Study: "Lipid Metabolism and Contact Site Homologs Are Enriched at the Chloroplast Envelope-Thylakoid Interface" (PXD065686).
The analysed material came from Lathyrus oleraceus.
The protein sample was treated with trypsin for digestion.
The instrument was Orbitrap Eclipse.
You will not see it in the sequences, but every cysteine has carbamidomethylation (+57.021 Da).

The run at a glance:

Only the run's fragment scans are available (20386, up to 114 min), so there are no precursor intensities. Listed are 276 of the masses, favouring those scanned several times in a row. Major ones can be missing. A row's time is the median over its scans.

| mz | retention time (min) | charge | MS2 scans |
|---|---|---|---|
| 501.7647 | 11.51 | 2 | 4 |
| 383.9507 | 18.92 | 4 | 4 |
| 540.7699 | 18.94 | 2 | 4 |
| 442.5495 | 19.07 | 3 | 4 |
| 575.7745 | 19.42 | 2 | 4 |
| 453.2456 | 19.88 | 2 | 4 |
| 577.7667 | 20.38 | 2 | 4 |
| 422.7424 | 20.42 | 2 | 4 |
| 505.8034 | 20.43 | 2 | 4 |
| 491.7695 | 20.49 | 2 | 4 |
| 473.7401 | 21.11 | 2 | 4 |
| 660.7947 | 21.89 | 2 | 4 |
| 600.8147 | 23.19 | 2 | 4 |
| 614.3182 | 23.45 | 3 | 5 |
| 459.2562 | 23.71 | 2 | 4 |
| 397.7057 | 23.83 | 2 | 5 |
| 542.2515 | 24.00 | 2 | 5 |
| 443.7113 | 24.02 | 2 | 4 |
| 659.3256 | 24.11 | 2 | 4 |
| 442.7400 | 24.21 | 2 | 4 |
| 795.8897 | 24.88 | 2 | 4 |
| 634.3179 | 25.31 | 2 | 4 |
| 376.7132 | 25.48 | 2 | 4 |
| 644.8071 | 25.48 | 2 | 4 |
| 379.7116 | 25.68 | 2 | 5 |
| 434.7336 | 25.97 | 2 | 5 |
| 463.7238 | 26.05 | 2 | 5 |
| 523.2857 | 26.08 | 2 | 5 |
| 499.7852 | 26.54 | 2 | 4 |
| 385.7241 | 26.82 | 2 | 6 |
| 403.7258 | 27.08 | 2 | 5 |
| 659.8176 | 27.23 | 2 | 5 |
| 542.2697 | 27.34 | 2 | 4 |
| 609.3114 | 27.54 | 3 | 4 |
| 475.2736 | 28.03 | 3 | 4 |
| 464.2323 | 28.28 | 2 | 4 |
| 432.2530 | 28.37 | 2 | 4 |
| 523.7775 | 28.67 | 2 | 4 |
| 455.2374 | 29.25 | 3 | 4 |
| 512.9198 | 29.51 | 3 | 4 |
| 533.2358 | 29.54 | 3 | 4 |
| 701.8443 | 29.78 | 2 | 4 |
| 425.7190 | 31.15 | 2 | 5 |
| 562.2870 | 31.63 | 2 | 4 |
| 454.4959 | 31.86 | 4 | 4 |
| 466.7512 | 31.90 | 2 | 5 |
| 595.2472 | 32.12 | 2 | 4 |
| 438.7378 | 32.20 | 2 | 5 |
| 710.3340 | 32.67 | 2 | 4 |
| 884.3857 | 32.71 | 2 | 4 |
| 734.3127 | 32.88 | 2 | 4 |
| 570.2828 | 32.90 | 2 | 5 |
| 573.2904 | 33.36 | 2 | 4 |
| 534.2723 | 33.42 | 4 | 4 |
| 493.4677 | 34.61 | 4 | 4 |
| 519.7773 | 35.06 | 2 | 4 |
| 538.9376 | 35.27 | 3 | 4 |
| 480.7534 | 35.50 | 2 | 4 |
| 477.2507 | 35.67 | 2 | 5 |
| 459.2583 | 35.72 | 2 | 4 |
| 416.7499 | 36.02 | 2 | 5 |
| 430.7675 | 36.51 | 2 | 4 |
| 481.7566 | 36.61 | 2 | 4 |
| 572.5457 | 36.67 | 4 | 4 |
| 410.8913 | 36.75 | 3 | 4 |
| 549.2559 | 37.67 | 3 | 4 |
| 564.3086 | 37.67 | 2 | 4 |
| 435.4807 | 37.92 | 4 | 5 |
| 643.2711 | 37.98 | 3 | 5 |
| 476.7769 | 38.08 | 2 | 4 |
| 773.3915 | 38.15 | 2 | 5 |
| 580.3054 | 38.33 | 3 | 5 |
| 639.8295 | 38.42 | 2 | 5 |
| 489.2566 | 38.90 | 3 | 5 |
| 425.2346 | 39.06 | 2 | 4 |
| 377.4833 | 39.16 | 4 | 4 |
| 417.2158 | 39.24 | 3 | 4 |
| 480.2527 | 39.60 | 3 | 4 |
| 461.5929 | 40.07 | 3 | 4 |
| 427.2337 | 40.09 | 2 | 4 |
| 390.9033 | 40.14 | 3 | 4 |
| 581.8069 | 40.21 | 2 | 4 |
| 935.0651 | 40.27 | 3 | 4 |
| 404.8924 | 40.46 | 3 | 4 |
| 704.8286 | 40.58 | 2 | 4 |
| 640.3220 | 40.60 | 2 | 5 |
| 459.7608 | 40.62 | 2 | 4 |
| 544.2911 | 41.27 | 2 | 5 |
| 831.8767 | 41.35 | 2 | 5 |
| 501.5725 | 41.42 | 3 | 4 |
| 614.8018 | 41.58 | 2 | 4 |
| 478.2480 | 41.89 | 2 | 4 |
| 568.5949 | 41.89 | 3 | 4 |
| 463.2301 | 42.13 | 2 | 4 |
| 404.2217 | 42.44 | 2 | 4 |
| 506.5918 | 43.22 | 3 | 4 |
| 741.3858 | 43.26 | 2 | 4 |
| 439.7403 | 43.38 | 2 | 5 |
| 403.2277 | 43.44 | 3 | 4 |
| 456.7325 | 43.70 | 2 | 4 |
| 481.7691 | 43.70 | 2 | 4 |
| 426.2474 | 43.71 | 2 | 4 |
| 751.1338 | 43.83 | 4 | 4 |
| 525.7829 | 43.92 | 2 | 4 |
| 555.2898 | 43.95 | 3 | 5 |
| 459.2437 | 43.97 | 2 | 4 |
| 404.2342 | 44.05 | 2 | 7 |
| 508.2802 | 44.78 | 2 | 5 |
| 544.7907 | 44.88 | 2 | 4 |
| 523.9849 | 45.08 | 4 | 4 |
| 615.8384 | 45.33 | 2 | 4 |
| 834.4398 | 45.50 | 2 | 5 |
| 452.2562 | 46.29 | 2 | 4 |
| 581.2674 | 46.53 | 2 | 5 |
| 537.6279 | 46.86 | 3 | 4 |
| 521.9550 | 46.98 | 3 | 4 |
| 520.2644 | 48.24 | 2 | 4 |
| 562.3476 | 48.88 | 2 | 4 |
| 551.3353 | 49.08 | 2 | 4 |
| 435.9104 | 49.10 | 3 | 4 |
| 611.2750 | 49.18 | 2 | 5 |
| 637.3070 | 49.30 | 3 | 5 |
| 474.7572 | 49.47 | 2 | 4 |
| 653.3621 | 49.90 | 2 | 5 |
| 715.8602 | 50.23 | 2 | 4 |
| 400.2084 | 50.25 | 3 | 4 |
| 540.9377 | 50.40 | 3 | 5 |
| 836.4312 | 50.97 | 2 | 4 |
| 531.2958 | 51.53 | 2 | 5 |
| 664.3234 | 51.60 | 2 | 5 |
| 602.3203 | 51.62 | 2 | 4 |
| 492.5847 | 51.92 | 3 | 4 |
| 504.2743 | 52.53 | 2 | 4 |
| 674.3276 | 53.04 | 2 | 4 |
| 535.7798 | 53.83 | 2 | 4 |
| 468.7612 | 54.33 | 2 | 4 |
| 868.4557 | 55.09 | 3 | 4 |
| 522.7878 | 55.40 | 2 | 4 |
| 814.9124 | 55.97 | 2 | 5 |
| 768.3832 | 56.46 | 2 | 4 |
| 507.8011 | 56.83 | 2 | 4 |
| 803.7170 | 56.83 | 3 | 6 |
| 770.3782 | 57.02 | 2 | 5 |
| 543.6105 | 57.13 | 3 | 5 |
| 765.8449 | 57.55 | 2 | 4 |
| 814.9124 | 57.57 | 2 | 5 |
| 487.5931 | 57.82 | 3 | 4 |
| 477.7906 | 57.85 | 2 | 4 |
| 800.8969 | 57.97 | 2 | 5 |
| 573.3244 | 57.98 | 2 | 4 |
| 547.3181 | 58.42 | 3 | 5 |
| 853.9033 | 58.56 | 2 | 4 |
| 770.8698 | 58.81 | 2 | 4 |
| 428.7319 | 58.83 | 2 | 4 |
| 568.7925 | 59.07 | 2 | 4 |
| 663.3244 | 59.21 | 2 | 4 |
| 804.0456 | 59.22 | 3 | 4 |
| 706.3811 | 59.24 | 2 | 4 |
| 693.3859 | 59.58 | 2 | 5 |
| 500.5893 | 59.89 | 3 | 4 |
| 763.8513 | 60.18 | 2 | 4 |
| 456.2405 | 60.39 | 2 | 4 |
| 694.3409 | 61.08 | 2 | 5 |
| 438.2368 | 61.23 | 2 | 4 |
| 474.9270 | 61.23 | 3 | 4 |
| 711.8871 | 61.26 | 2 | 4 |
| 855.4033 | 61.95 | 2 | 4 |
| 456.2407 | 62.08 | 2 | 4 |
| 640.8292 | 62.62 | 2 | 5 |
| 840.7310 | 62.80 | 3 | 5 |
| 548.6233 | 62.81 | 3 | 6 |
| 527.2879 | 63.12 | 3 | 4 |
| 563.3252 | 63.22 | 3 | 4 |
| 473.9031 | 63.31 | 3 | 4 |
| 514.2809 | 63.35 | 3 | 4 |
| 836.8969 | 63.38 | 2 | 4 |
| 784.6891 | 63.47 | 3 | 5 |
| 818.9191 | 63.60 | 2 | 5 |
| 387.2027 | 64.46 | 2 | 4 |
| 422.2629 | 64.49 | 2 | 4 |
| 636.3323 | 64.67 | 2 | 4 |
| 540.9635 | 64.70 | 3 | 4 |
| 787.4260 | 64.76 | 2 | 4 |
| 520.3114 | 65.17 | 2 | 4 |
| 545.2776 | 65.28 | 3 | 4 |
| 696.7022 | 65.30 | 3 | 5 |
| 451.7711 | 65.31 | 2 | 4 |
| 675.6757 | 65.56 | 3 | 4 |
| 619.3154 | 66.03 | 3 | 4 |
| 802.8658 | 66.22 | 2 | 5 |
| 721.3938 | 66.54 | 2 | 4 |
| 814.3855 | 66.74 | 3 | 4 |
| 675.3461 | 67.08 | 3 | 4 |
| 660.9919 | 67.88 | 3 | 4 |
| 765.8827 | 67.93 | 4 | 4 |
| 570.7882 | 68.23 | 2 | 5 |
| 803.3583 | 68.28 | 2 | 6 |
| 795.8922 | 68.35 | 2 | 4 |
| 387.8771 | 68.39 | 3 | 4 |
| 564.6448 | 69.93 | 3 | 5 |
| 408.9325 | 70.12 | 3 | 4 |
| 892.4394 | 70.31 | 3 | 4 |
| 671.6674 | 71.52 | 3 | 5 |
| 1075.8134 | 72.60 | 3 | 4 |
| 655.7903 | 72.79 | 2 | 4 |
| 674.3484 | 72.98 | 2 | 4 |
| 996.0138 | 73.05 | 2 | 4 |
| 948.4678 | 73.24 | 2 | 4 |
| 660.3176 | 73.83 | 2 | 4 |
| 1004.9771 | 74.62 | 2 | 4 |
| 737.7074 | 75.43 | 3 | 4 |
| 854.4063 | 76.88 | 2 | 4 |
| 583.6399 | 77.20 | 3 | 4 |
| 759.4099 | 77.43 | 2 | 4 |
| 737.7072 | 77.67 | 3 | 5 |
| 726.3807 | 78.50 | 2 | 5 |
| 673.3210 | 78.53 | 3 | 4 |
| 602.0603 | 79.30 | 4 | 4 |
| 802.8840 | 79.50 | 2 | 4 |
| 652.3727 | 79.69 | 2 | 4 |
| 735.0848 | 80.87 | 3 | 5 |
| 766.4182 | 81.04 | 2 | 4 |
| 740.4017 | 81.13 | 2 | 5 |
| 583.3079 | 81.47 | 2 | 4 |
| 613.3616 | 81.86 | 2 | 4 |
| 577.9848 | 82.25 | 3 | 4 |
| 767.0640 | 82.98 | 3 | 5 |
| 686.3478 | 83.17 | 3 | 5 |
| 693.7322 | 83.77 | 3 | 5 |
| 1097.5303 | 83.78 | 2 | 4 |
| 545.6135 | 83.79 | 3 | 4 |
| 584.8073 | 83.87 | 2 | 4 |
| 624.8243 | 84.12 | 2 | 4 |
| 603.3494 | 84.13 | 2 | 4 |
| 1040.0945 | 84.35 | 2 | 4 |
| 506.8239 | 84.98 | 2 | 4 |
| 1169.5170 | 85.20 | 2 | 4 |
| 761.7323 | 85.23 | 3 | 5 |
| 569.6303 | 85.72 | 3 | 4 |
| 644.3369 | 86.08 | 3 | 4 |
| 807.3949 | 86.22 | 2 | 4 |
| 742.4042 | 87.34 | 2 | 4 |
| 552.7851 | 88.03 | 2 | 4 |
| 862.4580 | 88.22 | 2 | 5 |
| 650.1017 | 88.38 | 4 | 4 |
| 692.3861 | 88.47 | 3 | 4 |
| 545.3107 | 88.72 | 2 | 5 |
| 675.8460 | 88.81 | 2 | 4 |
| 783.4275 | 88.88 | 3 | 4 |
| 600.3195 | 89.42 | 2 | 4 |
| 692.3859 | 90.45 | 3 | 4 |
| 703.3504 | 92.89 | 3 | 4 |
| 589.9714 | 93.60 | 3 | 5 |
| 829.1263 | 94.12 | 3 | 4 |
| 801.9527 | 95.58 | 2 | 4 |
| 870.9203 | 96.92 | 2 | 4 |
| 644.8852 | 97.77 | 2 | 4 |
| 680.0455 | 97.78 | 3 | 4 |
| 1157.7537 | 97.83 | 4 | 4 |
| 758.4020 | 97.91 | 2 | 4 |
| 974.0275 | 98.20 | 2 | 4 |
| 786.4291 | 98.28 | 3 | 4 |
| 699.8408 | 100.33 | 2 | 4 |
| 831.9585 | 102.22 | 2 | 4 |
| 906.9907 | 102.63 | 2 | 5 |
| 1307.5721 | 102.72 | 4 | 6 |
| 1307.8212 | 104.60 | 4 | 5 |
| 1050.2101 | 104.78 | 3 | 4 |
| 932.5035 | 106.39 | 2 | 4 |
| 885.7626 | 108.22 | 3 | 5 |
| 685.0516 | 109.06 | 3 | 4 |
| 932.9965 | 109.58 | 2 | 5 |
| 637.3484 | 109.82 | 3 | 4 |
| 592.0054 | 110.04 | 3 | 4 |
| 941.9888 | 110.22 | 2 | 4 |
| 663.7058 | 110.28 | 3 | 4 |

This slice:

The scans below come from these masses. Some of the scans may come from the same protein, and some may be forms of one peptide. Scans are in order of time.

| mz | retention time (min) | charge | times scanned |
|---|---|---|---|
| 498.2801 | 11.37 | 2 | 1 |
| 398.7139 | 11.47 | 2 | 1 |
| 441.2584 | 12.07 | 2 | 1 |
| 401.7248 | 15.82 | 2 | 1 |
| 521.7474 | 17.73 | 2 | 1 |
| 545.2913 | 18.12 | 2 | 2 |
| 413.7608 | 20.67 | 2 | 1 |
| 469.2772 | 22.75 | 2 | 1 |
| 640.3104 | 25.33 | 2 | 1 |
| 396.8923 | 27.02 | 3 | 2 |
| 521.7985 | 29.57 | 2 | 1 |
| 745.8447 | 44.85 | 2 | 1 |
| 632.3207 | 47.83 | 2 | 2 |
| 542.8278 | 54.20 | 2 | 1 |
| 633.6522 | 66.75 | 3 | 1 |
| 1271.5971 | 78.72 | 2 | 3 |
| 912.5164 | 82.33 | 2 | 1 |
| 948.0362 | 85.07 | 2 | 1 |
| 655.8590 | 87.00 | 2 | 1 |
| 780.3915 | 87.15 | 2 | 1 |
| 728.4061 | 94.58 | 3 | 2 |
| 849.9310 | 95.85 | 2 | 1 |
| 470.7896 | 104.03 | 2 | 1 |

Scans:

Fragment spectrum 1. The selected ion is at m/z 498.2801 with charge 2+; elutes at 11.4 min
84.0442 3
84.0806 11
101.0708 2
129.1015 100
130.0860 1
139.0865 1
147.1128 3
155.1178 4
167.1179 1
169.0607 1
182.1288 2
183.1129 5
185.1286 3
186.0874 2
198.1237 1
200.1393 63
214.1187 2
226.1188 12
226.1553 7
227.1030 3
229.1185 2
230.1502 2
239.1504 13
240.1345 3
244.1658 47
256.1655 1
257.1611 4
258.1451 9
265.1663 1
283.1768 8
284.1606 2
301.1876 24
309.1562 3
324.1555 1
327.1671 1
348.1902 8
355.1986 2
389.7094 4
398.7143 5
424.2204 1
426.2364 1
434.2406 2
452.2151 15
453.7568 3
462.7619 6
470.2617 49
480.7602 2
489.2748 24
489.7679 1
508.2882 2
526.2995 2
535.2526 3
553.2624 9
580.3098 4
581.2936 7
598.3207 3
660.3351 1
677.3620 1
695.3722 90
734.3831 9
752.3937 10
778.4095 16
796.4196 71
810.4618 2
Peptide candidates:
1. AKTPQPEPK (firm, 99%)
From: Phosphate transporter (KIW84_043429, A0A9D5AUP7)
What each peak is:
y1-H2O 129.1015
y6 695.3722
y7 796.4196
b2 200.1393
y4 470.2617
y2 244.1658
b3 301.1876
precursor-H2O 2+ 489.2748
y7-H2O 778.4095
PQPE internal 452.2151
PQ internal 226.1188
immonium K-NH3 84.0806
b7 752.3937
b7-H2O 734.3831
y6 2+ 348.1902
b3-H2O 283.1768
y2-H2O 226.1553
y5-NH3 581.2936
y8 2+ 462.7619
y7 2+ 398.7143
b2-NH3 183.1129
y7-H2O 2+ 389.7094
y5-H2O 580.3098
TPQ-H2O internal 309.1562
y5 598.3207
y1 147.1128
PE internal 227.1030
y8-H2O 2+ 453.7568
immonium E-H2O 84.0442
b3-NH3 284.1606
y3-H2O 355.1986
b5-H2O 508.2882
b2-H2O 182.1288
b5 526.2995
KT internal 230.1502
immonium Q 101.0708
TPQP internal 424.2204
precursor-NH3 2+ 489.7679
y1-NH3 130.0860
TPQ internal 327.1671
y6-H2O 677.3620
PQ-CO internal 198.1237
PEP internal 324.1555

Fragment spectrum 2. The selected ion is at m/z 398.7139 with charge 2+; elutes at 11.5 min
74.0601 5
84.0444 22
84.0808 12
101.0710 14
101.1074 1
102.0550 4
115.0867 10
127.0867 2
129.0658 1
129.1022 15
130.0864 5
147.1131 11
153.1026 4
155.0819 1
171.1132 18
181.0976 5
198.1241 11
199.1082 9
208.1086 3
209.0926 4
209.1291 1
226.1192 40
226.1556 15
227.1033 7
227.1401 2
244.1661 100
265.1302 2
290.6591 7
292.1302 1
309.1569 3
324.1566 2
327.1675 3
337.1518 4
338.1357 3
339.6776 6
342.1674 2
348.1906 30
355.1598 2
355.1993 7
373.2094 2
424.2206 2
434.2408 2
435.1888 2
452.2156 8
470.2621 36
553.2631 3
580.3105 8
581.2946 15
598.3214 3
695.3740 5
Against scan 1, this peptide measures about 199.13 Da lighter. Shared peaks include scan 1's y1, y2, y4, y5, y6 and y6 2+. Moved by the same mass: scan 1's b5 to 327.1675 (b3 here), b7 to 553.2631 (b5 here).
Peptide candidates:
1. TPQPEPK (firm, 99%)
From: Phosphate transporter (KIW84_043429, A0A9D5AUP7)
What each peak is:
y2 244.1661
PQ internal 226.1192
y4 470.2621
y6 2+ 348.1906
immonium E-H2O 84.0444
a2 171.1132
y2-H2O 226.1556
y5-NH3 581.2946
y1-H2O 129.1022
immonium Q 101.0710
immonium K-NH3 84.0808
y1 147.1131
PQ-CO internal 198.1241
b2 199.1082
PQPE internal 452.2156
y5-H2O 580.3105
PE internal 227.1033
y5-H2O 2+ 290.6591
y3-H2O 355.1993
y6-NH3 2+ 339.6776
b2-H2O 181.0976
y1-NH3 130.0864
y6 695.3740
a1 74.0601
QPE-H2O internal 337.1518
PE-H2O internal 209.0926
immonium E 102.0550
b3-H2O 309.1569
b5 553.2631
b3 327.1675
y5 598.3214
QPE internal 355.1598
PEP internal 324.1566
y3 373.2094
b4 424.2206
y2-NH3 227.1401
immonium K 101.1074

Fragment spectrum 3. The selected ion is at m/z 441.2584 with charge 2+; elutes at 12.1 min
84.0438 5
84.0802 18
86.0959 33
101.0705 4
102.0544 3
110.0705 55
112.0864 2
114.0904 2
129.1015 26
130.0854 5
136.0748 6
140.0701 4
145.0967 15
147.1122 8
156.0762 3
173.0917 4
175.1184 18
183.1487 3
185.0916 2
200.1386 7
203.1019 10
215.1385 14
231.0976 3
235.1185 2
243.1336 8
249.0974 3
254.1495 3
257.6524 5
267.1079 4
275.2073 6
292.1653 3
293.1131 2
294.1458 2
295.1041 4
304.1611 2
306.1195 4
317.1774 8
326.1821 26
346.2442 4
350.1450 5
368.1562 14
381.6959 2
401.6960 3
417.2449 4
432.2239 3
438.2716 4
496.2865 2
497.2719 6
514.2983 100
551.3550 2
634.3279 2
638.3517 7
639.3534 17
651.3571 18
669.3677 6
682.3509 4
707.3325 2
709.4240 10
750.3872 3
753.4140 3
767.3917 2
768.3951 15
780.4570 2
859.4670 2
Peptide candidates:
1. TAGTIYKK (firm, 99%)
From: Ras- protein RABB1c (KIW84_014713, A0A9D5GZL6)
What each peak is:
immonium L/I 86.0959
y1-H2O 129.1015
immonium K-NH3 84.0802
a2 145.0967
y6 709.4240
y1 147.1122
y2 275.2073
immonium Y 136.0748
y1-NH3 130.0854
b2 173.0917
y3 438.2716
y7 780.4570
y4 551.3550

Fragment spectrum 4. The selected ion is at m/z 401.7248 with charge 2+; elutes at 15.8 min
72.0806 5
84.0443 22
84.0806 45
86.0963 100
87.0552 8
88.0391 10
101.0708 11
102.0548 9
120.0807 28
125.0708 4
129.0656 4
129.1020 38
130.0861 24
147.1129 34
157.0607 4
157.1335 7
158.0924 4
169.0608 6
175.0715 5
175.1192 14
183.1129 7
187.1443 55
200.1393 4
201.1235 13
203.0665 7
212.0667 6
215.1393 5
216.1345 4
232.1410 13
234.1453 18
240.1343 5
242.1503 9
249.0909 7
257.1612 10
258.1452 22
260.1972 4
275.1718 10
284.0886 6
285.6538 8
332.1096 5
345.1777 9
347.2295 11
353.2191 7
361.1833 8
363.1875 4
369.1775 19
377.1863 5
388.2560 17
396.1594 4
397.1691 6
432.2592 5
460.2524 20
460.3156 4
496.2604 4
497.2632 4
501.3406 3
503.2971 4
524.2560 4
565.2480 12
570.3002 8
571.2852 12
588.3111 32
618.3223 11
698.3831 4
Peptide candidates:
1. TLQVEGR (firm, 98%)
From: Ras- protein RABA2a (KIW84_015913, A0A9D5BS48)
What each peak is:
immonium L/I 86.0963
a2 187.1443
y5 588.3111
immonium E-H2O 84.0443
y4 460.2524
y1 175.1192
y2 232.1410
y5-NH3 571.2852
immonium Q 101.0708
immonium E 102.0548
y5-H2O 570.3002
y5-H2O 2+ 285.6538
y3 361.1833
immonium V 72.0806
b2 215.1393
y1-NH3 158.0924

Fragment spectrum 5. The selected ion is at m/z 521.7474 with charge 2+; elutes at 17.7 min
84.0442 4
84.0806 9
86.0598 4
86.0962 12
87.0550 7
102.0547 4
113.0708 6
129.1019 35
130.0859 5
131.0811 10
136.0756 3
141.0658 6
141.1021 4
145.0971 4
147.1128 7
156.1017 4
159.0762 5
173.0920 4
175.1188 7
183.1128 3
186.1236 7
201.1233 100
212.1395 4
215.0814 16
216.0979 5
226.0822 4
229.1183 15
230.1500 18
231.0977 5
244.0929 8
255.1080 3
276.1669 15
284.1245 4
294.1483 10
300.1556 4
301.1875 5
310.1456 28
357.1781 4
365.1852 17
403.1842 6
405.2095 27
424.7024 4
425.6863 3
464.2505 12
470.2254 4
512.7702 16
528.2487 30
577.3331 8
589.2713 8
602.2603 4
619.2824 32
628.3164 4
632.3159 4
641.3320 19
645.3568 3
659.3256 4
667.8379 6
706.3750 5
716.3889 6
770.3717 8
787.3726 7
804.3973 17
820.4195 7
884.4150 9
Peptide candidates:
1. GTNELYAM(ox)K (firm, 99%)
From: non-specific serine/threonine protein kinase (KIW84_043319, A0A9D4XEW3)
What each peak is:
y1-H2O 129.1019
y4 528.2487
y5 641.3320
y2-CH4SO 230.1500
y3 365.1852
y4-CH4SO 464.2505
immonium L/I 86.0962
a2 131.0811
y2 294.1483
y7 884.4150
immonium K-NH3 84.0806
y6 770.3717
y5-CH4SO 577.3331
immonium N 87.0550
y1 147.1128
y7-CH4SO 820.4195
b2-H2O 141.0658
y6-CH4SO 706.3750
b2 159.0762
y3-CH4SO 301.1875
y1-NH3 130.0859
immonium E-H2O 84.0442
immonium E 102.0547
NEL internal 357.1781
immonium Y 136.0756
b3-H2O 255.1080

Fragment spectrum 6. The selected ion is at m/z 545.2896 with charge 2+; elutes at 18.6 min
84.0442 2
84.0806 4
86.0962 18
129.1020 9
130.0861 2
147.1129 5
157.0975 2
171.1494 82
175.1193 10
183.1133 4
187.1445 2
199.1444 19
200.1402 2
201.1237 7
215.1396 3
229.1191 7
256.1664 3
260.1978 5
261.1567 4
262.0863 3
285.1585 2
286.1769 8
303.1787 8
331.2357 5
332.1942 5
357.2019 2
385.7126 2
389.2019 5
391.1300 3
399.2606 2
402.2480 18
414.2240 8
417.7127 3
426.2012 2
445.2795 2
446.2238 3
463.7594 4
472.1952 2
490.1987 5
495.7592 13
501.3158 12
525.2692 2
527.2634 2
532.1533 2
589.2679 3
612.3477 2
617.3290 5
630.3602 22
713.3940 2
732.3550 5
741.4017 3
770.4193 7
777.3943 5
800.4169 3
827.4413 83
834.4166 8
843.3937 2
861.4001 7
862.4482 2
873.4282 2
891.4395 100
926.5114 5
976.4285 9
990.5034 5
Peptide candidates:
1. VVGGM(ox)EVVQR (firm, 99%)
From: PPIase cyclophilin-type domain-containing protein (KIW84_041491, A0A9D4XD10)
What each peak is:
y8 891.4395
y8-CH4SO 827.4413
a2 171.1494
y5 630.3602
b2 199.1444
y3 402.2480
y9 2+ 495.7592
y4 501.3158
y1 175.1193
VG-CO internal 129.1020
y2 303.1787
y7 834.4166
y8-CH4SO 2+ 414.2240
y7-CH4SO 770.4193
EV internal 229.1191
EV-CO internal 201.1237
y6 2+ 389.2019
y9-CH4SO 926.5114
y9 990.5034
y6 777.3943
y9-CH4SO 2+ 463.7594
GGM(ox)E internal 391.1300
b6 589.2679
GGM(ox) internal 262.0863
b3 256.1664
y8 2+ 446.2238
y7 2+ 417.7127
y6-CH4SO 713.3940
y7-CH4SO 2+ 385.7126
y5-H2O 612.3477
y6-CH4SO 2+ 357.2019
immonium E-H2O 84.0442
VG internal 157.0975
y8-H2O 873.4282
b6-CH4SO 525.2692

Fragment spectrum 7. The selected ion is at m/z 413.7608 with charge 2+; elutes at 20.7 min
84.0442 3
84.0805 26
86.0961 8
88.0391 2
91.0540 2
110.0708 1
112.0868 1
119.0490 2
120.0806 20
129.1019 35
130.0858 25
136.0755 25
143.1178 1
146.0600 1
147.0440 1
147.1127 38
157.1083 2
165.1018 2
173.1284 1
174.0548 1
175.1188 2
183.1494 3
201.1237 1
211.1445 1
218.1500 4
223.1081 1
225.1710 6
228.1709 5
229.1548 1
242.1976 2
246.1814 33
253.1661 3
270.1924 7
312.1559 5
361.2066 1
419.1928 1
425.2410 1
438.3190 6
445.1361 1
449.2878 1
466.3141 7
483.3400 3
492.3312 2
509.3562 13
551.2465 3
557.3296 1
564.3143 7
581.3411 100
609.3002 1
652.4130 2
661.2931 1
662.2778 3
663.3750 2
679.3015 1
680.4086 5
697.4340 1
Peptide candidates:
1. RLPVDVK (firm, 99%)
From: Sodium/metabolite cotransporter bass5 (KIW84_025278, A0A9D5BAI1)
What each peak is:
b5 581.3411
y1 147.1127
y1-H2O 129.1019
y2 246.1814
immonium K-NH3 84.0805
y1-NH3 130.0858
immonium L/I 86.0961
b2 270.1924
b5-NH3 564.3143
b4 466.3141
a4 438.3190
b6 680.4086
PVD internal 312.1559
y2-H2O 228.1709
b2-NH3 253.1661
LP-CO internal 183.1494
immonium D 88.0391
a2 242.1976
a6 652.4130
y5 557.3296
LP internal 211.1445
y2-NH3 229.1548
LPVD internal 425.2410
b4-NH3 449.2878
immonium R-NH3 112.0868
y3 361.2066

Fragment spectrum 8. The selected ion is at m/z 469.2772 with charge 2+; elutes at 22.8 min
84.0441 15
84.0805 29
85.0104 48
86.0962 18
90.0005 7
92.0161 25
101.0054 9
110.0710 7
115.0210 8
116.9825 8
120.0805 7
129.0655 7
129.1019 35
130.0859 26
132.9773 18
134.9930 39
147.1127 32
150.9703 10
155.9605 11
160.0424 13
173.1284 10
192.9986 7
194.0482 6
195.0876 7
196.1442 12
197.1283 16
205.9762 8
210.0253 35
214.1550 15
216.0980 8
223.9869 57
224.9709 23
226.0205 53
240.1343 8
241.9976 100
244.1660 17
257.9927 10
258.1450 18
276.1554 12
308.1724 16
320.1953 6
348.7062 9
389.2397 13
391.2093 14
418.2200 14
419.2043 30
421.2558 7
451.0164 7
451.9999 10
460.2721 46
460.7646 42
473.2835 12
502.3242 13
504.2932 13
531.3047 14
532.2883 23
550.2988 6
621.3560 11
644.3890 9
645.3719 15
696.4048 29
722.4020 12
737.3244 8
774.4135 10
Peptide candidates:
1. QLGHLLEK (firm, 99%)
From: Phosphate transporter (KIW84_043429, A0A9D5AUP7)
What each peak is:
precursor-H2O 2+ 460.2721
precursor-NH3 2+ 460.7646
y1-H2O 129.1019
y1 147.1127
b4-NH3 419.2043
immonium K-NH3 84.0805
y6 696.4048
y1-NH3 130.0859
b5-NH3 532.2883
y2-H2O 258.1450
immonium L/I 86.0962
LGH internal 308.1724
b6-NH3 645.3719
a2 214.1550
immonium E-H2O 84.0441
b4-H2O 418.2200
b5-H2O 531.3047
y3 389.2397
y4 502.3242
y2 276.1554
b7-NH3 774.4135
b6-H2O 644.3890
y6 2+ 348.7062
LGHL internal 421.2558
immonium H 110.0710
y5 2+ 320.1953

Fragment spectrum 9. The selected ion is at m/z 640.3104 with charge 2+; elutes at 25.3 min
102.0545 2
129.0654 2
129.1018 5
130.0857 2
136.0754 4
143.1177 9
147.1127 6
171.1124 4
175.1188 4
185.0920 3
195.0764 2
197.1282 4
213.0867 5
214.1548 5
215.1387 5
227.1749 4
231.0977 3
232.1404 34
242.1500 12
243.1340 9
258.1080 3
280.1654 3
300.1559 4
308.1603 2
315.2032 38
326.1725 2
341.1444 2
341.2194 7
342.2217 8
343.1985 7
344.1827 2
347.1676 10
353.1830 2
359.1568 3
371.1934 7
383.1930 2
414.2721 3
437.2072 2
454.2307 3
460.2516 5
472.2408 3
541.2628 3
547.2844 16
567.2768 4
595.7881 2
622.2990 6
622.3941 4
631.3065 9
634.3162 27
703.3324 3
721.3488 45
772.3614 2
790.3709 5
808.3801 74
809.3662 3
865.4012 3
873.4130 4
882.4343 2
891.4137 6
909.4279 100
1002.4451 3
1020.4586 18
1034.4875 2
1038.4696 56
Peptide candidates:
1. AGIETSSSSIDGR (firm, 99%)
From: non-specific serine/threonine protein kinase (KIW84_043319, A0A9D4XEW3)
What each peak is:
y9 909.4279
y8 808.3801
y10 1038.4696
y7 721.3488
y2 232.1404
y6 634.3162
y10-H2O 1020.4586
y5 547.2844
b3 242.1500
y3 347.1676
IE internal 243.1340
precursor-H2O 2+ 631.3065
GI-CO internal 143.1177
b4 371.1934
a4 343.1985
y9-H2O 891.4137
y4 460.2516
ET-H2O internal 213.0867
y8-H2O 790.3709
a3 214.1548
IE-CO internal 215.1387
y11-H2O 2+ 567.2768
y1 175.1188
GIE internal 300.1559
GI internal 171.1124
b5 472.2408
b6-H2O 541.2628
y7-H2O 703.3324
b5-H2O 454.2307
ET internal 231.0977
IET-H2O internal 326.1725
y12-H2O 2+ 595.7881
IET internal 344.1827
b2 129.0654
immonium E 102.0545
b4-H2O 353.1830

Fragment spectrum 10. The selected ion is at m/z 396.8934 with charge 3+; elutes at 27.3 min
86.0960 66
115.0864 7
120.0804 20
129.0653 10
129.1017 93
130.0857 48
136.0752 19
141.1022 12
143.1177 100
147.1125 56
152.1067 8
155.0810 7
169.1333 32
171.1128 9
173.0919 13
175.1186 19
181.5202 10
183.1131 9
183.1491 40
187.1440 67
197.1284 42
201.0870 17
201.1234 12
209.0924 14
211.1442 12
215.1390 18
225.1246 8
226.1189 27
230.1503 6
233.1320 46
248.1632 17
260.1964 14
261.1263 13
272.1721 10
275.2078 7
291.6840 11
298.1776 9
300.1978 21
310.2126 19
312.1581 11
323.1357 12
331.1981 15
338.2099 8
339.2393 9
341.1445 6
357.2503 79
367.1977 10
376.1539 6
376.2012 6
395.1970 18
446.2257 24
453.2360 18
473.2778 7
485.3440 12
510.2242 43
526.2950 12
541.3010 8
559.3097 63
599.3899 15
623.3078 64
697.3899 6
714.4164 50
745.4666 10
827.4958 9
Peptide candidates:
1. M(ox)ITIDNKPIK (firm, 99%)
From: Ras- protein RABB1c (KIW84_014713, A0A9D5GZL6)
What each peak is:
y1-H2O 129.1017
y3 357.2503
immonium L/I 86.0960
y1 147.1125
y6 714.4164
y1-NH3 130.0857
a2 233.1320
b2-CH4SO 197.1284
y5 2+ 300.1978
y5 599.3899
y2 260.1964
b2 261.1263
y4 485.3440
y5-NH3 2+ 291.6840
y7 827.4958
b3-CH4SO 298.1776
y3-H2O 339.2393
y6-NH3 697.3899

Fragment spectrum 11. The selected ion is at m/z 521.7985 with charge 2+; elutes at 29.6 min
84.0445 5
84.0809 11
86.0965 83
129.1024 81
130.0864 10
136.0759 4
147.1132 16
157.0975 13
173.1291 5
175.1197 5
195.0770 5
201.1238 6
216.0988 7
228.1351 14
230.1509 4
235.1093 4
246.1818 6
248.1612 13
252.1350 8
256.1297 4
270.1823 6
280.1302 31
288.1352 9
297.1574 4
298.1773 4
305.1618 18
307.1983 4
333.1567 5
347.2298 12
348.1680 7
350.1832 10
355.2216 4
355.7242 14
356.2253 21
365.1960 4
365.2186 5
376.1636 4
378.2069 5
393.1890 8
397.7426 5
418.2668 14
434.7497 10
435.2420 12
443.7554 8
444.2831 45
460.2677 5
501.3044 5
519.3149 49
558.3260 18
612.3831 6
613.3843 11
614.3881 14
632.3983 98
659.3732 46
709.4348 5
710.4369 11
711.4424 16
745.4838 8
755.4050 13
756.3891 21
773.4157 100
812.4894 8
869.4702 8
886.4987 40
Peptide candidates:
1. GVINTNPVTK (firm, 99%)
From: Phosphoglycerate mutase family protein (KIW84_041825, A0A9D4X9C5)
What each peak is:
y7 773.4157
immonium L/I 86.0965
a2 129.1024
y6 659.3732
y4 444.2831
y8 886.4987
y7-NH3 756.3891
y5 558.3260
y1 147.1132
IN internal 228.1351
y2 248.1612
y7-H2O 755.4050
b2 157.0975
y8-NH3 2+ 435.2420
y3 347.2298
immonium K-NH3 84.0809
y1-NH3 130.0864
y8-H2O 2+ 434.7497
y8 2+ 443.7554
y8-NH3 869.4702
NT internal 216.0988
VT internal 201.1238
b3 270.1823
VT-CO internal 173.1291
y7-H2O 2+ 378.2069
PVT internal 298.1773
y2-H2O 230.1509

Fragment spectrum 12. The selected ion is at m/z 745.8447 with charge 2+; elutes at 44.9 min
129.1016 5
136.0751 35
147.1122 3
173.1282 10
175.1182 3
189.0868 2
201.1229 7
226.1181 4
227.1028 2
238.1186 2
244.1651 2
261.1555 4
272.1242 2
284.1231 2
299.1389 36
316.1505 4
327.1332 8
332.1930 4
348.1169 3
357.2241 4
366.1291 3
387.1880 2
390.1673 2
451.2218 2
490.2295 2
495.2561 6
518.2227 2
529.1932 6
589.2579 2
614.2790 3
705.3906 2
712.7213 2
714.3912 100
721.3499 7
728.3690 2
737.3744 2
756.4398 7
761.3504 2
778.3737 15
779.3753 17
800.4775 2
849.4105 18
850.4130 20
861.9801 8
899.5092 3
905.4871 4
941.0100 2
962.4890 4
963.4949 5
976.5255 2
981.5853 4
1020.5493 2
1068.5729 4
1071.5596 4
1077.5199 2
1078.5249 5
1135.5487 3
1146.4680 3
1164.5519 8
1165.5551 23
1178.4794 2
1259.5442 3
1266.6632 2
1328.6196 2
Peptide candidates:
1. YYSDIAGPEYANK (firm, 99%)
From: Mitochondrial phosphate carrier protein 3 (KIW84_033143, A0A9D5AZK3)
What each peak is:
a2 299.1389
immonium Y 136.0751
y8 isotope 850.4130
y8 849.4105
y7 778.3737
b2 327.1332
y11 1164.5519
y6 721.3499
y4 495.2561
b4 529.1932
y1-H2O 129.1016
y2 261.1555
y3 332.1930
AGP internal 226.1181
y9 962.4890
SDI internal 316.1505
YSD internal 366.1291
y1 147.1122
YSD-H2O internal 348.1169
PEY internal 390.1673
GPE internal 284.1231
y7-NH3 761.3504
SDIA internal 387.1880
y10 1077.5199

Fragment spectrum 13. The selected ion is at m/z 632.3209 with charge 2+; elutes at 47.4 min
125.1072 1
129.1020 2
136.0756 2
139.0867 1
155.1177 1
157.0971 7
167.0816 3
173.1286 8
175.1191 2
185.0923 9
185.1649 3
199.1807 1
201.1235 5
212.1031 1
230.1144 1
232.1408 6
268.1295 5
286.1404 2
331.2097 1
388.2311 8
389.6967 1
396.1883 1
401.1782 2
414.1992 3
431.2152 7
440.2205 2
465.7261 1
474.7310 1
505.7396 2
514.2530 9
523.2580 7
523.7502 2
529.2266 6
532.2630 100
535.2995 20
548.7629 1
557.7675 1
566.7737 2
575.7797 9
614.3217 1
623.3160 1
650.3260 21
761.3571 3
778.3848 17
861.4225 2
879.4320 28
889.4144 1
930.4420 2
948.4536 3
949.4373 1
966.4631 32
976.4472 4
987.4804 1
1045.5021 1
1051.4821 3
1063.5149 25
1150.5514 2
Peptide candidates:
1. LSPSTQDFGVGR (firm, 99%)
From: Chlorophyll a-b binding protein, chloroplastic (KIW84_011886, A0A9D5BG35)
What each peak is:
y10 2+ 532.2630
y9 966.4631
y8 879.4320
y10 1063.5149
y6 650.3260
y5 535.2995
y7 778.3848
y11 2+ 575.7797
SP internal 185.0923
y4 388.2311
a2 173.1286
GV internal 157.0971
y8-H2O 2+ 431.2152
y10-H2O 2+ 523.2580
y2 232.1408
PSTQD internal 529.2266
b2 201.1235
PST-H2O internal 268.1295
y9-H2O 948.4536
PSTQ internal 414.1992
SP-H2O internal 167.0816
y7-NH3 761.3571
y1 175.1191
y11 1150.5514
y8 2+ 440.2205
GV-CO internal 129.1020
PST internal 286.1404
y10-NH3 2+ 523.7502
y11-H2O 2+ 566.7737
y8-H2O 861.4225
y9-NH3 949.4373
y3 331.2097
y9-H2O 2+ 474.7310
y7 2+ 389.6967
precursor-H2O 2+ 623.3160
TQ-H2O internal 212.1031
y10-H2O 1045.5021
TQ internal 230.1144
b6 614.3217

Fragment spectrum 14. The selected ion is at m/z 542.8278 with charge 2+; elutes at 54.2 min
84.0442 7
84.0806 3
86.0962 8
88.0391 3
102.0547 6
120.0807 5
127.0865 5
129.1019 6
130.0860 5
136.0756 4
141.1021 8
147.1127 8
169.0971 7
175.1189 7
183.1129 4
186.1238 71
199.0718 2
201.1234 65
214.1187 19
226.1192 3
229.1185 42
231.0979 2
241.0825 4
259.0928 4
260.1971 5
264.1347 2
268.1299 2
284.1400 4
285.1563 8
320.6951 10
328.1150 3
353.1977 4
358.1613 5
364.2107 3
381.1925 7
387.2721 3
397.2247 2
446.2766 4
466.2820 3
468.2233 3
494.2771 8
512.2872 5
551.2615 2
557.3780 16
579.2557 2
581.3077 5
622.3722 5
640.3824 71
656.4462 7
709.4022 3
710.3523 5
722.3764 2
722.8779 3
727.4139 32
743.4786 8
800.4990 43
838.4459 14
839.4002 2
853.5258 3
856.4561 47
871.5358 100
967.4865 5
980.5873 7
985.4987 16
Peptide candidates:
1. NVAGSVGIIVR (firm, 99%)
From: PPIase cyclophilin-type domain-containing protein (KIW84_041491, A0A9D4XD10)
What each peak is:
y9 871.5358
a2 186.1238
y8 800.4990
b2 214.1187
y5 557.3780
immonium L/I 86.0962
b3 285.1563
y7 743.4786
y6 656.4462
y1 175.1189
y3 387.2721
y9-H2O 853.5258
b3-NH3 268.1299
Likely also present: VEESPPWIK/2 at m/z 542.79, with y1 147.1127, b2 229.1185, y2 260.1971, b3 358.1613, y3 446.2766, y5 640.3824, y6 727.4139, y7 856.4561, y8 985.4987

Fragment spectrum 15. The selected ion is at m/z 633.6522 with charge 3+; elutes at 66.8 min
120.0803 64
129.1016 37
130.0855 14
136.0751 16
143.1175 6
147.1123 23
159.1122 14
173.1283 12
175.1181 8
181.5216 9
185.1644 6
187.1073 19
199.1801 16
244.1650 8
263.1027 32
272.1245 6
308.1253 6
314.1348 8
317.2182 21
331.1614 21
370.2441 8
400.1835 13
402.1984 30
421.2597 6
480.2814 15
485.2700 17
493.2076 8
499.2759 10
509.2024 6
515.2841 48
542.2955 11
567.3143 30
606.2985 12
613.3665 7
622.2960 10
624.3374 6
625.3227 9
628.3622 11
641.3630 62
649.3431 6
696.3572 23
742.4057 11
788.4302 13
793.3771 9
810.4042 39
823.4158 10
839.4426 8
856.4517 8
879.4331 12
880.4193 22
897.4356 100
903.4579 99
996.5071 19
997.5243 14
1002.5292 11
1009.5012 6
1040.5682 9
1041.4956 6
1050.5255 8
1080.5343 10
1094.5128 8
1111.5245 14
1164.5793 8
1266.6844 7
Peptide candidates:
1. KIQDGVFDVSNESYGIK (firm, 99%)
From: Ras- protein RABB1c (KIW84_014713, A0A9D5GZL6)
What each peak is:
y8 897.4356
b8 903.4579
immonium F 120.0803
b6 641.3630
y7 810.4042
y1-H2O 129.1016
FD internal 263.1027
y5 567.3143
y6 696.3572
y1 147.1123
y8-NH3 880.4193
y3 317.2182
VS internal 187.1073
y9 996.5071
b4 485.2700
immonium Y 136.0751
y4 480.2814
y10 1111.5245
y3 2+ 159.1122
y1-NH3 130.0855
b7 788.4302
QDGV internal 400.1835
y8-H2O 879.4331
b9 1002.5292
b5 542.2955
y7-NH3 793.3771
y10-NH3 1094.5128
b3 370.2441
a6 613.3665
DGV internal 272.1245
SYG internal 308.1253
b6-NH3 624.3374

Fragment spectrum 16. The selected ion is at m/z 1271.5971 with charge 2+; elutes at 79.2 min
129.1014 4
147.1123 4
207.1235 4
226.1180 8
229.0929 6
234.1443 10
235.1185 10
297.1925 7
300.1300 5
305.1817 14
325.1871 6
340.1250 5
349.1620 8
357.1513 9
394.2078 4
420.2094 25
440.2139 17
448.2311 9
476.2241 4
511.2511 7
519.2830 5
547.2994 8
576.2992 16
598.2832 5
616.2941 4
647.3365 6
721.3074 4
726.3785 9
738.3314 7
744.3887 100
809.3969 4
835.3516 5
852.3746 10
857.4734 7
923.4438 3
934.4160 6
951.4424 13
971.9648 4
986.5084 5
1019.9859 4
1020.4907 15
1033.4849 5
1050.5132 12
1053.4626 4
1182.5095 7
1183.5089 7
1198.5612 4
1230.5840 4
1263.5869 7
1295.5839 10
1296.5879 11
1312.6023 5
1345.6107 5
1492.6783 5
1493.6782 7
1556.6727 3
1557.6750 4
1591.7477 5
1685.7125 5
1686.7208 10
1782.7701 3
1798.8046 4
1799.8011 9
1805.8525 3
Peptide candidates:
1. NNAGFPHNVVFDEDEIPAGVDASK (firm, 99%)
From: Plastocyanin, chloroplastic (PETE, P16002)
What each peak is:
y8 744.3887
y4 420.2094
PAGVD internal 440.2139
y6 576.2992
y3 305.1817
b9 951.4424
b10 1050.5132
b12-NH3 isotope 1296.5879
b12-NH3 1295.5839
b15 isotope 1686.7208
PH internal 235.1185
b8 852.3746
y2 234.1443
y8-H2O 726.3785
PHNV internal 448.2311
b4 357.1513
PHNVV internal 547.2994
PAG internal 226.1180
PHN internal 349.1620
y9 857.4734
y14 isotope 1493.6782
b7 738.3314
PAGVDA internal 511.2511
b2 229.0929
b9-NH3 934.4160
PAGV internal 325.1871
y7 647.3365
b4-NH3 340.1250
b12 1312.6023
y14 1492.6783
b15 1685.7125
y13 1345.6107
y15 1591.7477
b8-NH3 835.3516
b3 300.1300
y10 986.5084
b10-NH3 1033.4849
y12 1230.5840
PH-CO internal 207.1235
b14 isotope 1557.6750
b16 1798.8046
y19 2+ 1019.9859
y1 147.1123
b7-NH3 721.3074
y1-H2O 129.1014
b14 1556.6727
a9 923.4438

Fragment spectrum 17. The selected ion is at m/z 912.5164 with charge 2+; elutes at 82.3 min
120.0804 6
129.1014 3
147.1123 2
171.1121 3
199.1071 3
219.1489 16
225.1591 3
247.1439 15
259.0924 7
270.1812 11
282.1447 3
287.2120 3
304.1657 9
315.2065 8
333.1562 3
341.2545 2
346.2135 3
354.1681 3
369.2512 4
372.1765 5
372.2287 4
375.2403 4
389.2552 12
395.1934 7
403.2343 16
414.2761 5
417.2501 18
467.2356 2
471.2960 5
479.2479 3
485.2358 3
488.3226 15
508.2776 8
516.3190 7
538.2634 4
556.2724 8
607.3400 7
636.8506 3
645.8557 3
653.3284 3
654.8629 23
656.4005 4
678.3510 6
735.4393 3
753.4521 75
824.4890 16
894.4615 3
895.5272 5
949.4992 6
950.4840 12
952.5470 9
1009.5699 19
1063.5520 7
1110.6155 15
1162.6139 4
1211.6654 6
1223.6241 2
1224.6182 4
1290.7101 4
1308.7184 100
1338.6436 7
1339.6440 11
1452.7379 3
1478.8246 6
Peptide candidates:
1. VFVGLPTTGGAAPPAEIVK (firm, 99%)
From: Mitochondrial phosphate carrier protein 3 (KIW84_033143, A0A9D5AZK3)
What each peak is:
y14 1308.7184
y7 753.4521
y14 2+ 654.8629
y11 1009.5699
FVGL internal 417.2501
b4 403.2343
y8 824.4890
a2 219.1489
y12 1110.6155
b2 247.1439
a5 488.3226
VGL internal 270.1812
FVG internal 304.1657
y10 952.5470
PPAEI internal 508.2776
PPAE internal 395.1934
b5 516.3190
y16 1478.8246
immonium F 120.0804
y13 1211.6654
y9 895.5272
y6 656.4005
y14-H2O 1290.7101
a4 375.2403
PT internal 199.1071
PTTGGA internal 485.2358
y14-H2O 2+ 645.8557
GL internal 171.1121
b3 346.2135
y1-H2O 129.1014
y7-H2O 735.4393
y3-H2O 341.2545
y1 147.1123

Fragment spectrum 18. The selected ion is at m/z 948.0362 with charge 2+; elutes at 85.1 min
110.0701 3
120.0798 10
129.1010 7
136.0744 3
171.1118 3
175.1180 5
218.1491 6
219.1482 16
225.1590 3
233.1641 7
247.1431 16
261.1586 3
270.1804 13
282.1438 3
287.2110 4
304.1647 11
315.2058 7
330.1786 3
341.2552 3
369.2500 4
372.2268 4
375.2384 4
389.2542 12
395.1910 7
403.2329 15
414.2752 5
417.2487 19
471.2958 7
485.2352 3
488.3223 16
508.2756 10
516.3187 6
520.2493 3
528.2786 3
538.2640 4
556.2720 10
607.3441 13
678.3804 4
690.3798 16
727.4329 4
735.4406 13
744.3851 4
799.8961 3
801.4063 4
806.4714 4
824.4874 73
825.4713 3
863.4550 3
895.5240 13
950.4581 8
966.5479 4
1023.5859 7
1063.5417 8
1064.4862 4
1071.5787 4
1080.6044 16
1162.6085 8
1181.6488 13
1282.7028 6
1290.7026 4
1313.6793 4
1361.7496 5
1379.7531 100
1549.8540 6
Against scan 17, the neutral mass is about 71.04 Da heavier. The peaks in common include that scan's b2, b4 and b5. Moved by the same mass: that scan's y1 to 218.1491 (y2 here), y6 to 727.4329 (y7 here), y7 to 824.4874 (y8 here), y8 to 895.5240 (y9 here), y10 to 1023.5859 (y11 here).
Peptide candidates:
1. VFVGLPTTGGAAPPAEIVKA (firm, 99%)
From: Mitochondrial phosphate carrier protein 3 (KIW84_033143, A0A9D5AZK3)
What each peak is:
y15 1379.7531
y8 824.4874
FVGL internal 417.2487
b2 247.1431
y15 2+ 690.3798
a5 488.3223
y12 1080.6044
a2 219.1482
b4 403.2329
PPAEIV internal 607.3441
y9 895.5240
y13 1181.6488
VGL internal 270.1804
FVG internal 304.1647
PPAEI internal 508.2756
immonium F 120.0798
y11 1023.5859
PPAE internal 395.1910
y2 218.1491
y14 1282.7028
y17 1549.8540
b5 516.3187
y15-H2O 1361.7496
a4 375.2384
y7 727.4329
b12 1071.5787
y8-H2O 806.4714
IVK internal 341.2552
PTTGGA internal 485.2352
GL internal 171.1118

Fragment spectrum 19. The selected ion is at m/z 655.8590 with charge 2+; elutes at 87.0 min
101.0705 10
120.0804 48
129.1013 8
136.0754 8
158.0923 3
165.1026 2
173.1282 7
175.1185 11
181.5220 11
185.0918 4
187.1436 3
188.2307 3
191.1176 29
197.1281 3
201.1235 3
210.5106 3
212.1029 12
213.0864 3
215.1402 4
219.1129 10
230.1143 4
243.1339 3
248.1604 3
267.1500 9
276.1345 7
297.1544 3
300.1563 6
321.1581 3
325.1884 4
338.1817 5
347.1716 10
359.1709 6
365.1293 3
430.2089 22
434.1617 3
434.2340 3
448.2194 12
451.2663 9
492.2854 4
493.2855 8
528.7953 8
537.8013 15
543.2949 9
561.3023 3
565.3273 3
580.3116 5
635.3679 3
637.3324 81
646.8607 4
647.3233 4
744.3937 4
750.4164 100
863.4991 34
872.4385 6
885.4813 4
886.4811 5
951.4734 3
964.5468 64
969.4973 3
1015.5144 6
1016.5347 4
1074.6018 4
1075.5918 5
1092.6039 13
Peptide candidates:
1. AFQTILGEIYR (firm, 99%)
From: Ras- protein RABA2a (KIW84_015913, A0A9D5BS48)
What each peak is:
y6 750.4164
y5 637.3324
y8 964.5468
immonium F 120.0804
y7 863.4991
a2 191.1176
b4-H2O 430.2089
y9-H2O 2+ 537.8013
y9 1092.6039
b4 448.2194
QT-H2O internal 212.1029
y1 175.1185
immonium Q 101.0705
b3 347.1716
b2 219.1129
y3 451.2663
b5-H2O 543.2949
immonium Y 136.0754
FQ internal 276.1345
LGE internal 300.1563
y2 338.1817
y4 580.3116
TI internal 215.1402
y9-H2O 1074.6018
QT internal 230.1143
precursor-H2O 2+ 646.8607
EI internal 243.1339
y2-NH3 321.1581
y1-NH3 158.0923
TI-H2O internal 197.1281
b5 561.3023
TI-CO internal 187.1436

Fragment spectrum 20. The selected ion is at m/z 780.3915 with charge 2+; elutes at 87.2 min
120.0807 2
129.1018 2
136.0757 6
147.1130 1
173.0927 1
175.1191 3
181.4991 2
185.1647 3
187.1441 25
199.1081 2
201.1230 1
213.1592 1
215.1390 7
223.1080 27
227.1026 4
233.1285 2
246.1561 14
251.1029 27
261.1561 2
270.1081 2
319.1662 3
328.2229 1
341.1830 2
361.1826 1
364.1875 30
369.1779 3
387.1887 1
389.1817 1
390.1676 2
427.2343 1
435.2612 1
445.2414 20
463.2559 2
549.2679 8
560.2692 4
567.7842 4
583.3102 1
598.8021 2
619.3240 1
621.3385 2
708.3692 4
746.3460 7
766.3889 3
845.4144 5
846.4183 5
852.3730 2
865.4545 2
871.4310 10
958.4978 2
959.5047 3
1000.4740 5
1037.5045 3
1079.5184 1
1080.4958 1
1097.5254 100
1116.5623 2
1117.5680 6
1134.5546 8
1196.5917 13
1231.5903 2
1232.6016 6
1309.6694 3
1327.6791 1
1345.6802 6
Peptide candidates:
1. SYIVPEYSFLDAR (firm, 99%)
From: Phosphoglycerate mutase family protein (KIW84_041825, A0A9D4X9C5)
What each peak is:
y9 1097.5254
b3 364.1875
a2 223.1080
b2 251.1029
b4-H2O 445.2414
y2 246.1561
y10 1196.5917
y7 871.4310
y9 2+ 549.2679
immonium Y 136.0757
y8 1000.4740
PE internal 227.1026
y6 708.3692
y1 175.1191
IV-CO internal 185.1647
y11 1309.6694
immonium F 120.0807
y10 2+ 598.8021
PE-CO internal 199.1081
PEY internal 390.1676
b4 463.2559
y5 621.3385
y9-H2O 1079.5184
a4 435.2612
y9-NH3 1080.4958
y3 361.1826
IV internal 213.1592
Likely also present: TILDGTLVWDPSNK/2 at m/z 779.91, with y1 147.1130, b2 215.1390, y2 261.1561, b3 328.2229, y5 560.2692, y6 746.3460, y7 845.4144, y8 958.4978, y10 1116.5623, y11 1231.5903

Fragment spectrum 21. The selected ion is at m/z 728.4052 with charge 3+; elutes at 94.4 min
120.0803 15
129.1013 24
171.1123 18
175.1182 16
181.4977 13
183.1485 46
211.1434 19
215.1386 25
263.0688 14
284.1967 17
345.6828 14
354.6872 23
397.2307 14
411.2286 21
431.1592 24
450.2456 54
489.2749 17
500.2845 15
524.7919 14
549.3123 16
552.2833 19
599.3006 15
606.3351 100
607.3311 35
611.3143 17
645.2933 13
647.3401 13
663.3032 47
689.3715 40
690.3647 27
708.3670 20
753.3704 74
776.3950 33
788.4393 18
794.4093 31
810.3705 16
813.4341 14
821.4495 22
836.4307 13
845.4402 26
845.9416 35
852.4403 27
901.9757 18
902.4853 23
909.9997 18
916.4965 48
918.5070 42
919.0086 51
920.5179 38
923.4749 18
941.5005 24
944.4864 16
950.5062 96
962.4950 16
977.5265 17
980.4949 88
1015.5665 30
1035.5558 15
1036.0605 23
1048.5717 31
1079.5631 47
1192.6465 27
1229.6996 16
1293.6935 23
Peptide candidates:
1. LGLPISATHTLVGAVM(ox)GVGFAR (firm, 99%)
From: Phosphate transporter (KIW84_043429, A0A9D5AUP7)
What each peak is:
y6 606.3351
y19 2+ 950.5062
y10 980.4949
y7 753.3704
y4 450.2456
y19-CH4SO 2+ isotope 919.0086
y10-CH4SO 916.4965
y11 1079.5631
LP-CO internal 183.1485
y19-CH4SO 2+ 918.5070
y7-CH4SO 689.3715
y17 2+ isotope 845.9416
y11-CH4SO 1015.5665
y8 852.4403
y12 1192.6465
y17 2+ 845.4402
TL internal 215.1386
y19-H2O 2+ 941.5005
y21 2+ isotope 1036.0605
y13 1293.6935
y18 2+ isotope 902.4853
LP internal 211.1434
y9 923.4749
y8-CH4SO 788.4393
y18 2+ 901.9757
b2 171.1123
b3 284.1967
y5 549.3123
y13-CH4SO 1229.6996
y1 175.1182
y21 2+ 1035.5558
immonium F 120.0803
y17-CH4SO 2+ 813.4341
y17-H2O 2+ 836.4307

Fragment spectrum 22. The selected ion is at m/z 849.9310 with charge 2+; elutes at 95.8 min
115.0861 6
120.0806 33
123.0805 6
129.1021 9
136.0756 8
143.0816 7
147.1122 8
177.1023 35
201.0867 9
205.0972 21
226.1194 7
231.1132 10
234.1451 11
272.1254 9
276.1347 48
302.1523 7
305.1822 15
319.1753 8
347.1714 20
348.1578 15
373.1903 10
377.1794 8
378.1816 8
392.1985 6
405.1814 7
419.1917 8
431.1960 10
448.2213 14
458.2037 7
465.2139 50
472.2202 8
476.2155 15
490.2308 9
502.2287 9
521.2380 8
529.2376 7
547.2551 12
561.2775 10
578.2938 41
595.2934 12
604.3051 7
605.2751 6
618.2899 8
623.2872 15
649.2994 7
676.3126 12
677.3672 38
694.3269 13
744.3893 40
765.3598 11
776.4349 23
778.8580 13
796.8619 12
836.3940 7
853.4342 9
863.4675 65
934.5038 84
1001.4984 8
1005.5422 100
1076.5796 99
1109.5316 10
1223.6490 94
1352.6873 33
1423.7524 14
Peptide candidates:
1. GFAAEFAAASVVLCASK (firm, 99%)
From: Phosphate transporter (KIW84_043429, A0A9D5AUP7)
What each peak is:
y10 1005.5422
y11 1076.5796
y12 1223.6490
y9 934.5038
y8 863.4675
y4 465.2139
b3 276.1347
y5 578.2938
y6 677.3672
a2 177.1023
immonium F 120.0806
y13 1352.6873
y7 776.4349
b2 205.0972
b4 347.1714
b5 476.2155
AEF internal 348.1578
b6 623.2872
y3 305.1822
a5 448.2213
b7 694.3269
b7-H2O 676.3126
y2 234.1451
b8 765.3598
VLC internal 373.1903
AAE internal 272.1254
y1-H2O 129.1021
AE internal 201.0867
FAAE internal 419.1917
a4 319.1753
y1 147.1122
b9 836.3940
AA internal 143.0816
b5-H2O 458.2037
AA-CO internal 115.0861
b6-H2O 605.2751

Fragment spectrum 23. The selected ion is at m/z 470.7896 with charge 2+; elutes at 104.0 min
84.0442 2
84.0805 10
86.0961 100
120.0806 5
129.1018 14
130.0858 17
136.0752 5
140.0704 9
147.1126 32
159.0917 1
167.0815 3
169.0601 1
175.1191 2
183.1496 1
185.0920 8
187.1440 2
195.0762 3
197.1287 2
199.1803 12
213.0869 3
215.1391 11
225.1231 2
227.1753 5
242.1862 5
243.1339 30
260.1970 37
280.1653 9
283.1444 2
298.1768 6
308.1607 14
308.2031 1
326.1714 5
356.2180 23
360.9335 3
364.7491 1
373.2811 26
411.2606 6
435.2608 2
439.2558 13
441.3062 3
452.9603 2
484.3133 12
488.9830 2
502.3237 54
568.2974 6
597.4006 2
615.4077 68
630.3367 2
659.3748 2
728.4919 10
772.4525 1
Peptide candidates:
1. (pyro)-QTILEILK (firm, 99%)
From: Sodium/metabolite cotransporter bass5 (KIW84_025278, A0A9D5BAI1)
What each peak is:
immonium L/I 86.0961
y5 615.4077
y4 502.3237
y2 260.1970
y1 147.1126
LE internal 243.1339
y3 373.2811
ILE internal 356.2180
y1-NH3 130.0858
b3-H2O 308.1607
y1-H2O 129.1018
b4 439.2558
y4-H2O 484.3133
IL-CO internal 199.1803
TI internal 215.1391
y6 728.4919
immonium K-NH3 84.0805
a2 185.0920
b5 568.2974
a3 298.1768
a4 411.2606
IL internal 227.1753
y2-H2O 242.1862
b3 326.1714
b2 213.0869
b2-H2O 195.0762
TI-CO internal 187.1440
a1 84.0442
y5-H2O 597.4006
TI-H2O internal 197.1287
LE-H2O internal 225.1231
y6 2+ 364.7491

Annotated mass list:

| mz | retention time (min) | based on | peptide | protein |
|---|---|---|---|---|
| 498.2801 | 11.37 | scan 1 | AKTPQPEPK | Phosphate transporter (A0A9D5AUP7) |
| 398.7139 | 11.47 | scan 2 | TPQPEPK | Phosphate transporter (A0A9D5AUP7) |
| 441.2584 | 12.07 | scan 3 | TAGTIYKK | Ras- protein RABB1c (A0A9D5GZL6) |
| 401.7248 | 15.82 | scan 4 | TLQVEGR | Ras- protein RABA2a (A0A9D5BS48) |
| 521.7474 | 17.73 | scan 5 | GTNELYAM(ox)K | non-specific serine/threonine protein kinase (A0A9D4XEW3) |
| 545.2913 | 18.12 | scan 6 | VVGGM(ox)EVVQR | PPIase cyclophilin-type domain-containing protein (A0A9D4XD10) |
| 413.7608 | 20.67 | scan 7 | RLPVDVK | Sodium/metabolite cotransporter bass5 (A0A9D5BAI1) |
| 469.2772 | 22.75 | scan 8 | QLGHLLEK | Phosphate transporter (A0A9D5AUP7) |
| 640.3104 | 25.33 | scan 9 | AGIETSSSSIDGR | non-specific serine/threonine protein kinase (A0A9D4XEW3) |
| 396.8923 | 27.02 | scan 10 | M(ox)ITIDNKPIK | Ras- protein RABB1c (A0A9D5GZL6) |
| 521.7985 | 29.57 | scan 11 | GVINTNPVTK | Phosphoglycerate mutase family protein (A0A9D4X9C5) |
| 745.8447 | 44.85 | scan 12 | YYSDIAGPEYANK | Mitochondrial phosphate carrier protein 3 (A0A9D5AZK3) |
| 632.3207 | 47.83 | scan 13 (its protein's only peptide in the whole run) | LSPSTQDFGVGR | Chlorophyll a-b binding protein, chloroplastic (A0A9D5BG35) (rests on one peptide) |
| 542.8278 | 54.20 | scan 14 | NVAGSVGIIVR | PPIase cyclophilin-type domain-containing protein (A0A9D4XD10) |
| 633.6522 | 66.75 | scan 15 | KIQDGVFDVSNESYGIK | Ras- protein RABB1c (A0A9D5GZL6) |
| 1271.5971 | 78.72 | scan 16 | NNAGFPHNVVFDEDEIPAGVDASK | PETE |
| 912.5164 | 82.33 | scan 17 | VFVGLPTTGGAAPPAEIVK | Mitochondrial phosphate carrier protein 3 (A0A9D5AZK3) |
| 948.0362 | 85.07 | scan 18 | VFVGLPTTGGAAPPAEIVKA | Mitochondrial phosphate carrier protein 3 (A0A9D5AZK3) |
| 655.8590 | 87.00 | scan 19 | AFQTILGEIYR | Ras- protein RABA2a (A0A9D5BS48) |
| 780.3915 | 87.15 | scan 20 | SYIVPEYSFLDAR | Phosphoglycerate mutase family protein (A0A9D4X9C5) |
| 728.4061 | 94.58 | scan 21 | LGLPISATHTLVGAVM(ox)GVGFAR | Phosphate transporter (A0A9D5AUP7) |
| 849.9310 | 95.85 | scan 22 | GFAAEFAAASVVLCASK | Phosphate transporter (A0A9D5AUP7) |
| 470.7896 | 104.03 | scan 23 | (pyro)-QTILEILK | Sodium/metabolite cotransporter bass5 (A0A9D5BAI1) |

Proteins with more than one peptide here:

- Scans 1, 2, 8, 21 and 22: 5 peptides of Phosphate transporter (KIW84_043429, A0A9D5AUP7). These scans cover residues 405-421 and 534-572 of its 615 residues.
- Scans 3, 10 and 15: 3 peptides of Ras- protein RABB1c (KIW84_014713, A0A9D5GZL6). These scans cover residues 121-130 and 237-260 of its 285 residues.
- Scans 4 and 19: 2 peptides of Ras- protein RABA2a (KIW84_015913, A0A9D5BS48). These scans cover residues 53-59 and 165-175 of its 217 residues.
- Scans 5 and 9: 2 peptides of non-specific serine/threonine protein kinase (KIW84_043319, A0A9D4XEW3). These scans cover residues 65-77 and 612-620 of its 929 residues.
- Scans 6 and 14: 2 peptides of PPIase cyclophilin-type domain-containing protein (KIW84_041491, A0A9D4XD10). These scans cover residues 198-208 and 262-271 of its 321 residues.
- Scans 7 and 23: 2 peptides of Sodium/metabolite cotransporter bass5 (KIW84_025278, A0A9D5BAI1). These scans cover residues 87-94 and 245-251 of its 412 residues.
- Scans 11 and 20: 2 peptides of Phosphoglycerate mutase family protein (KIW84_041825, A0A9D4X9C5). These scans cover residues 103-112 and 170-182 of its 308 residues.
- Scans 12, 17 and 18: 3 peptides of Mitochondrial phosphate carrier protein 3 (KIW84_033143, A0A9D5AZK3). These scans cover residues 154-166 and 346-365 of its 365 residues.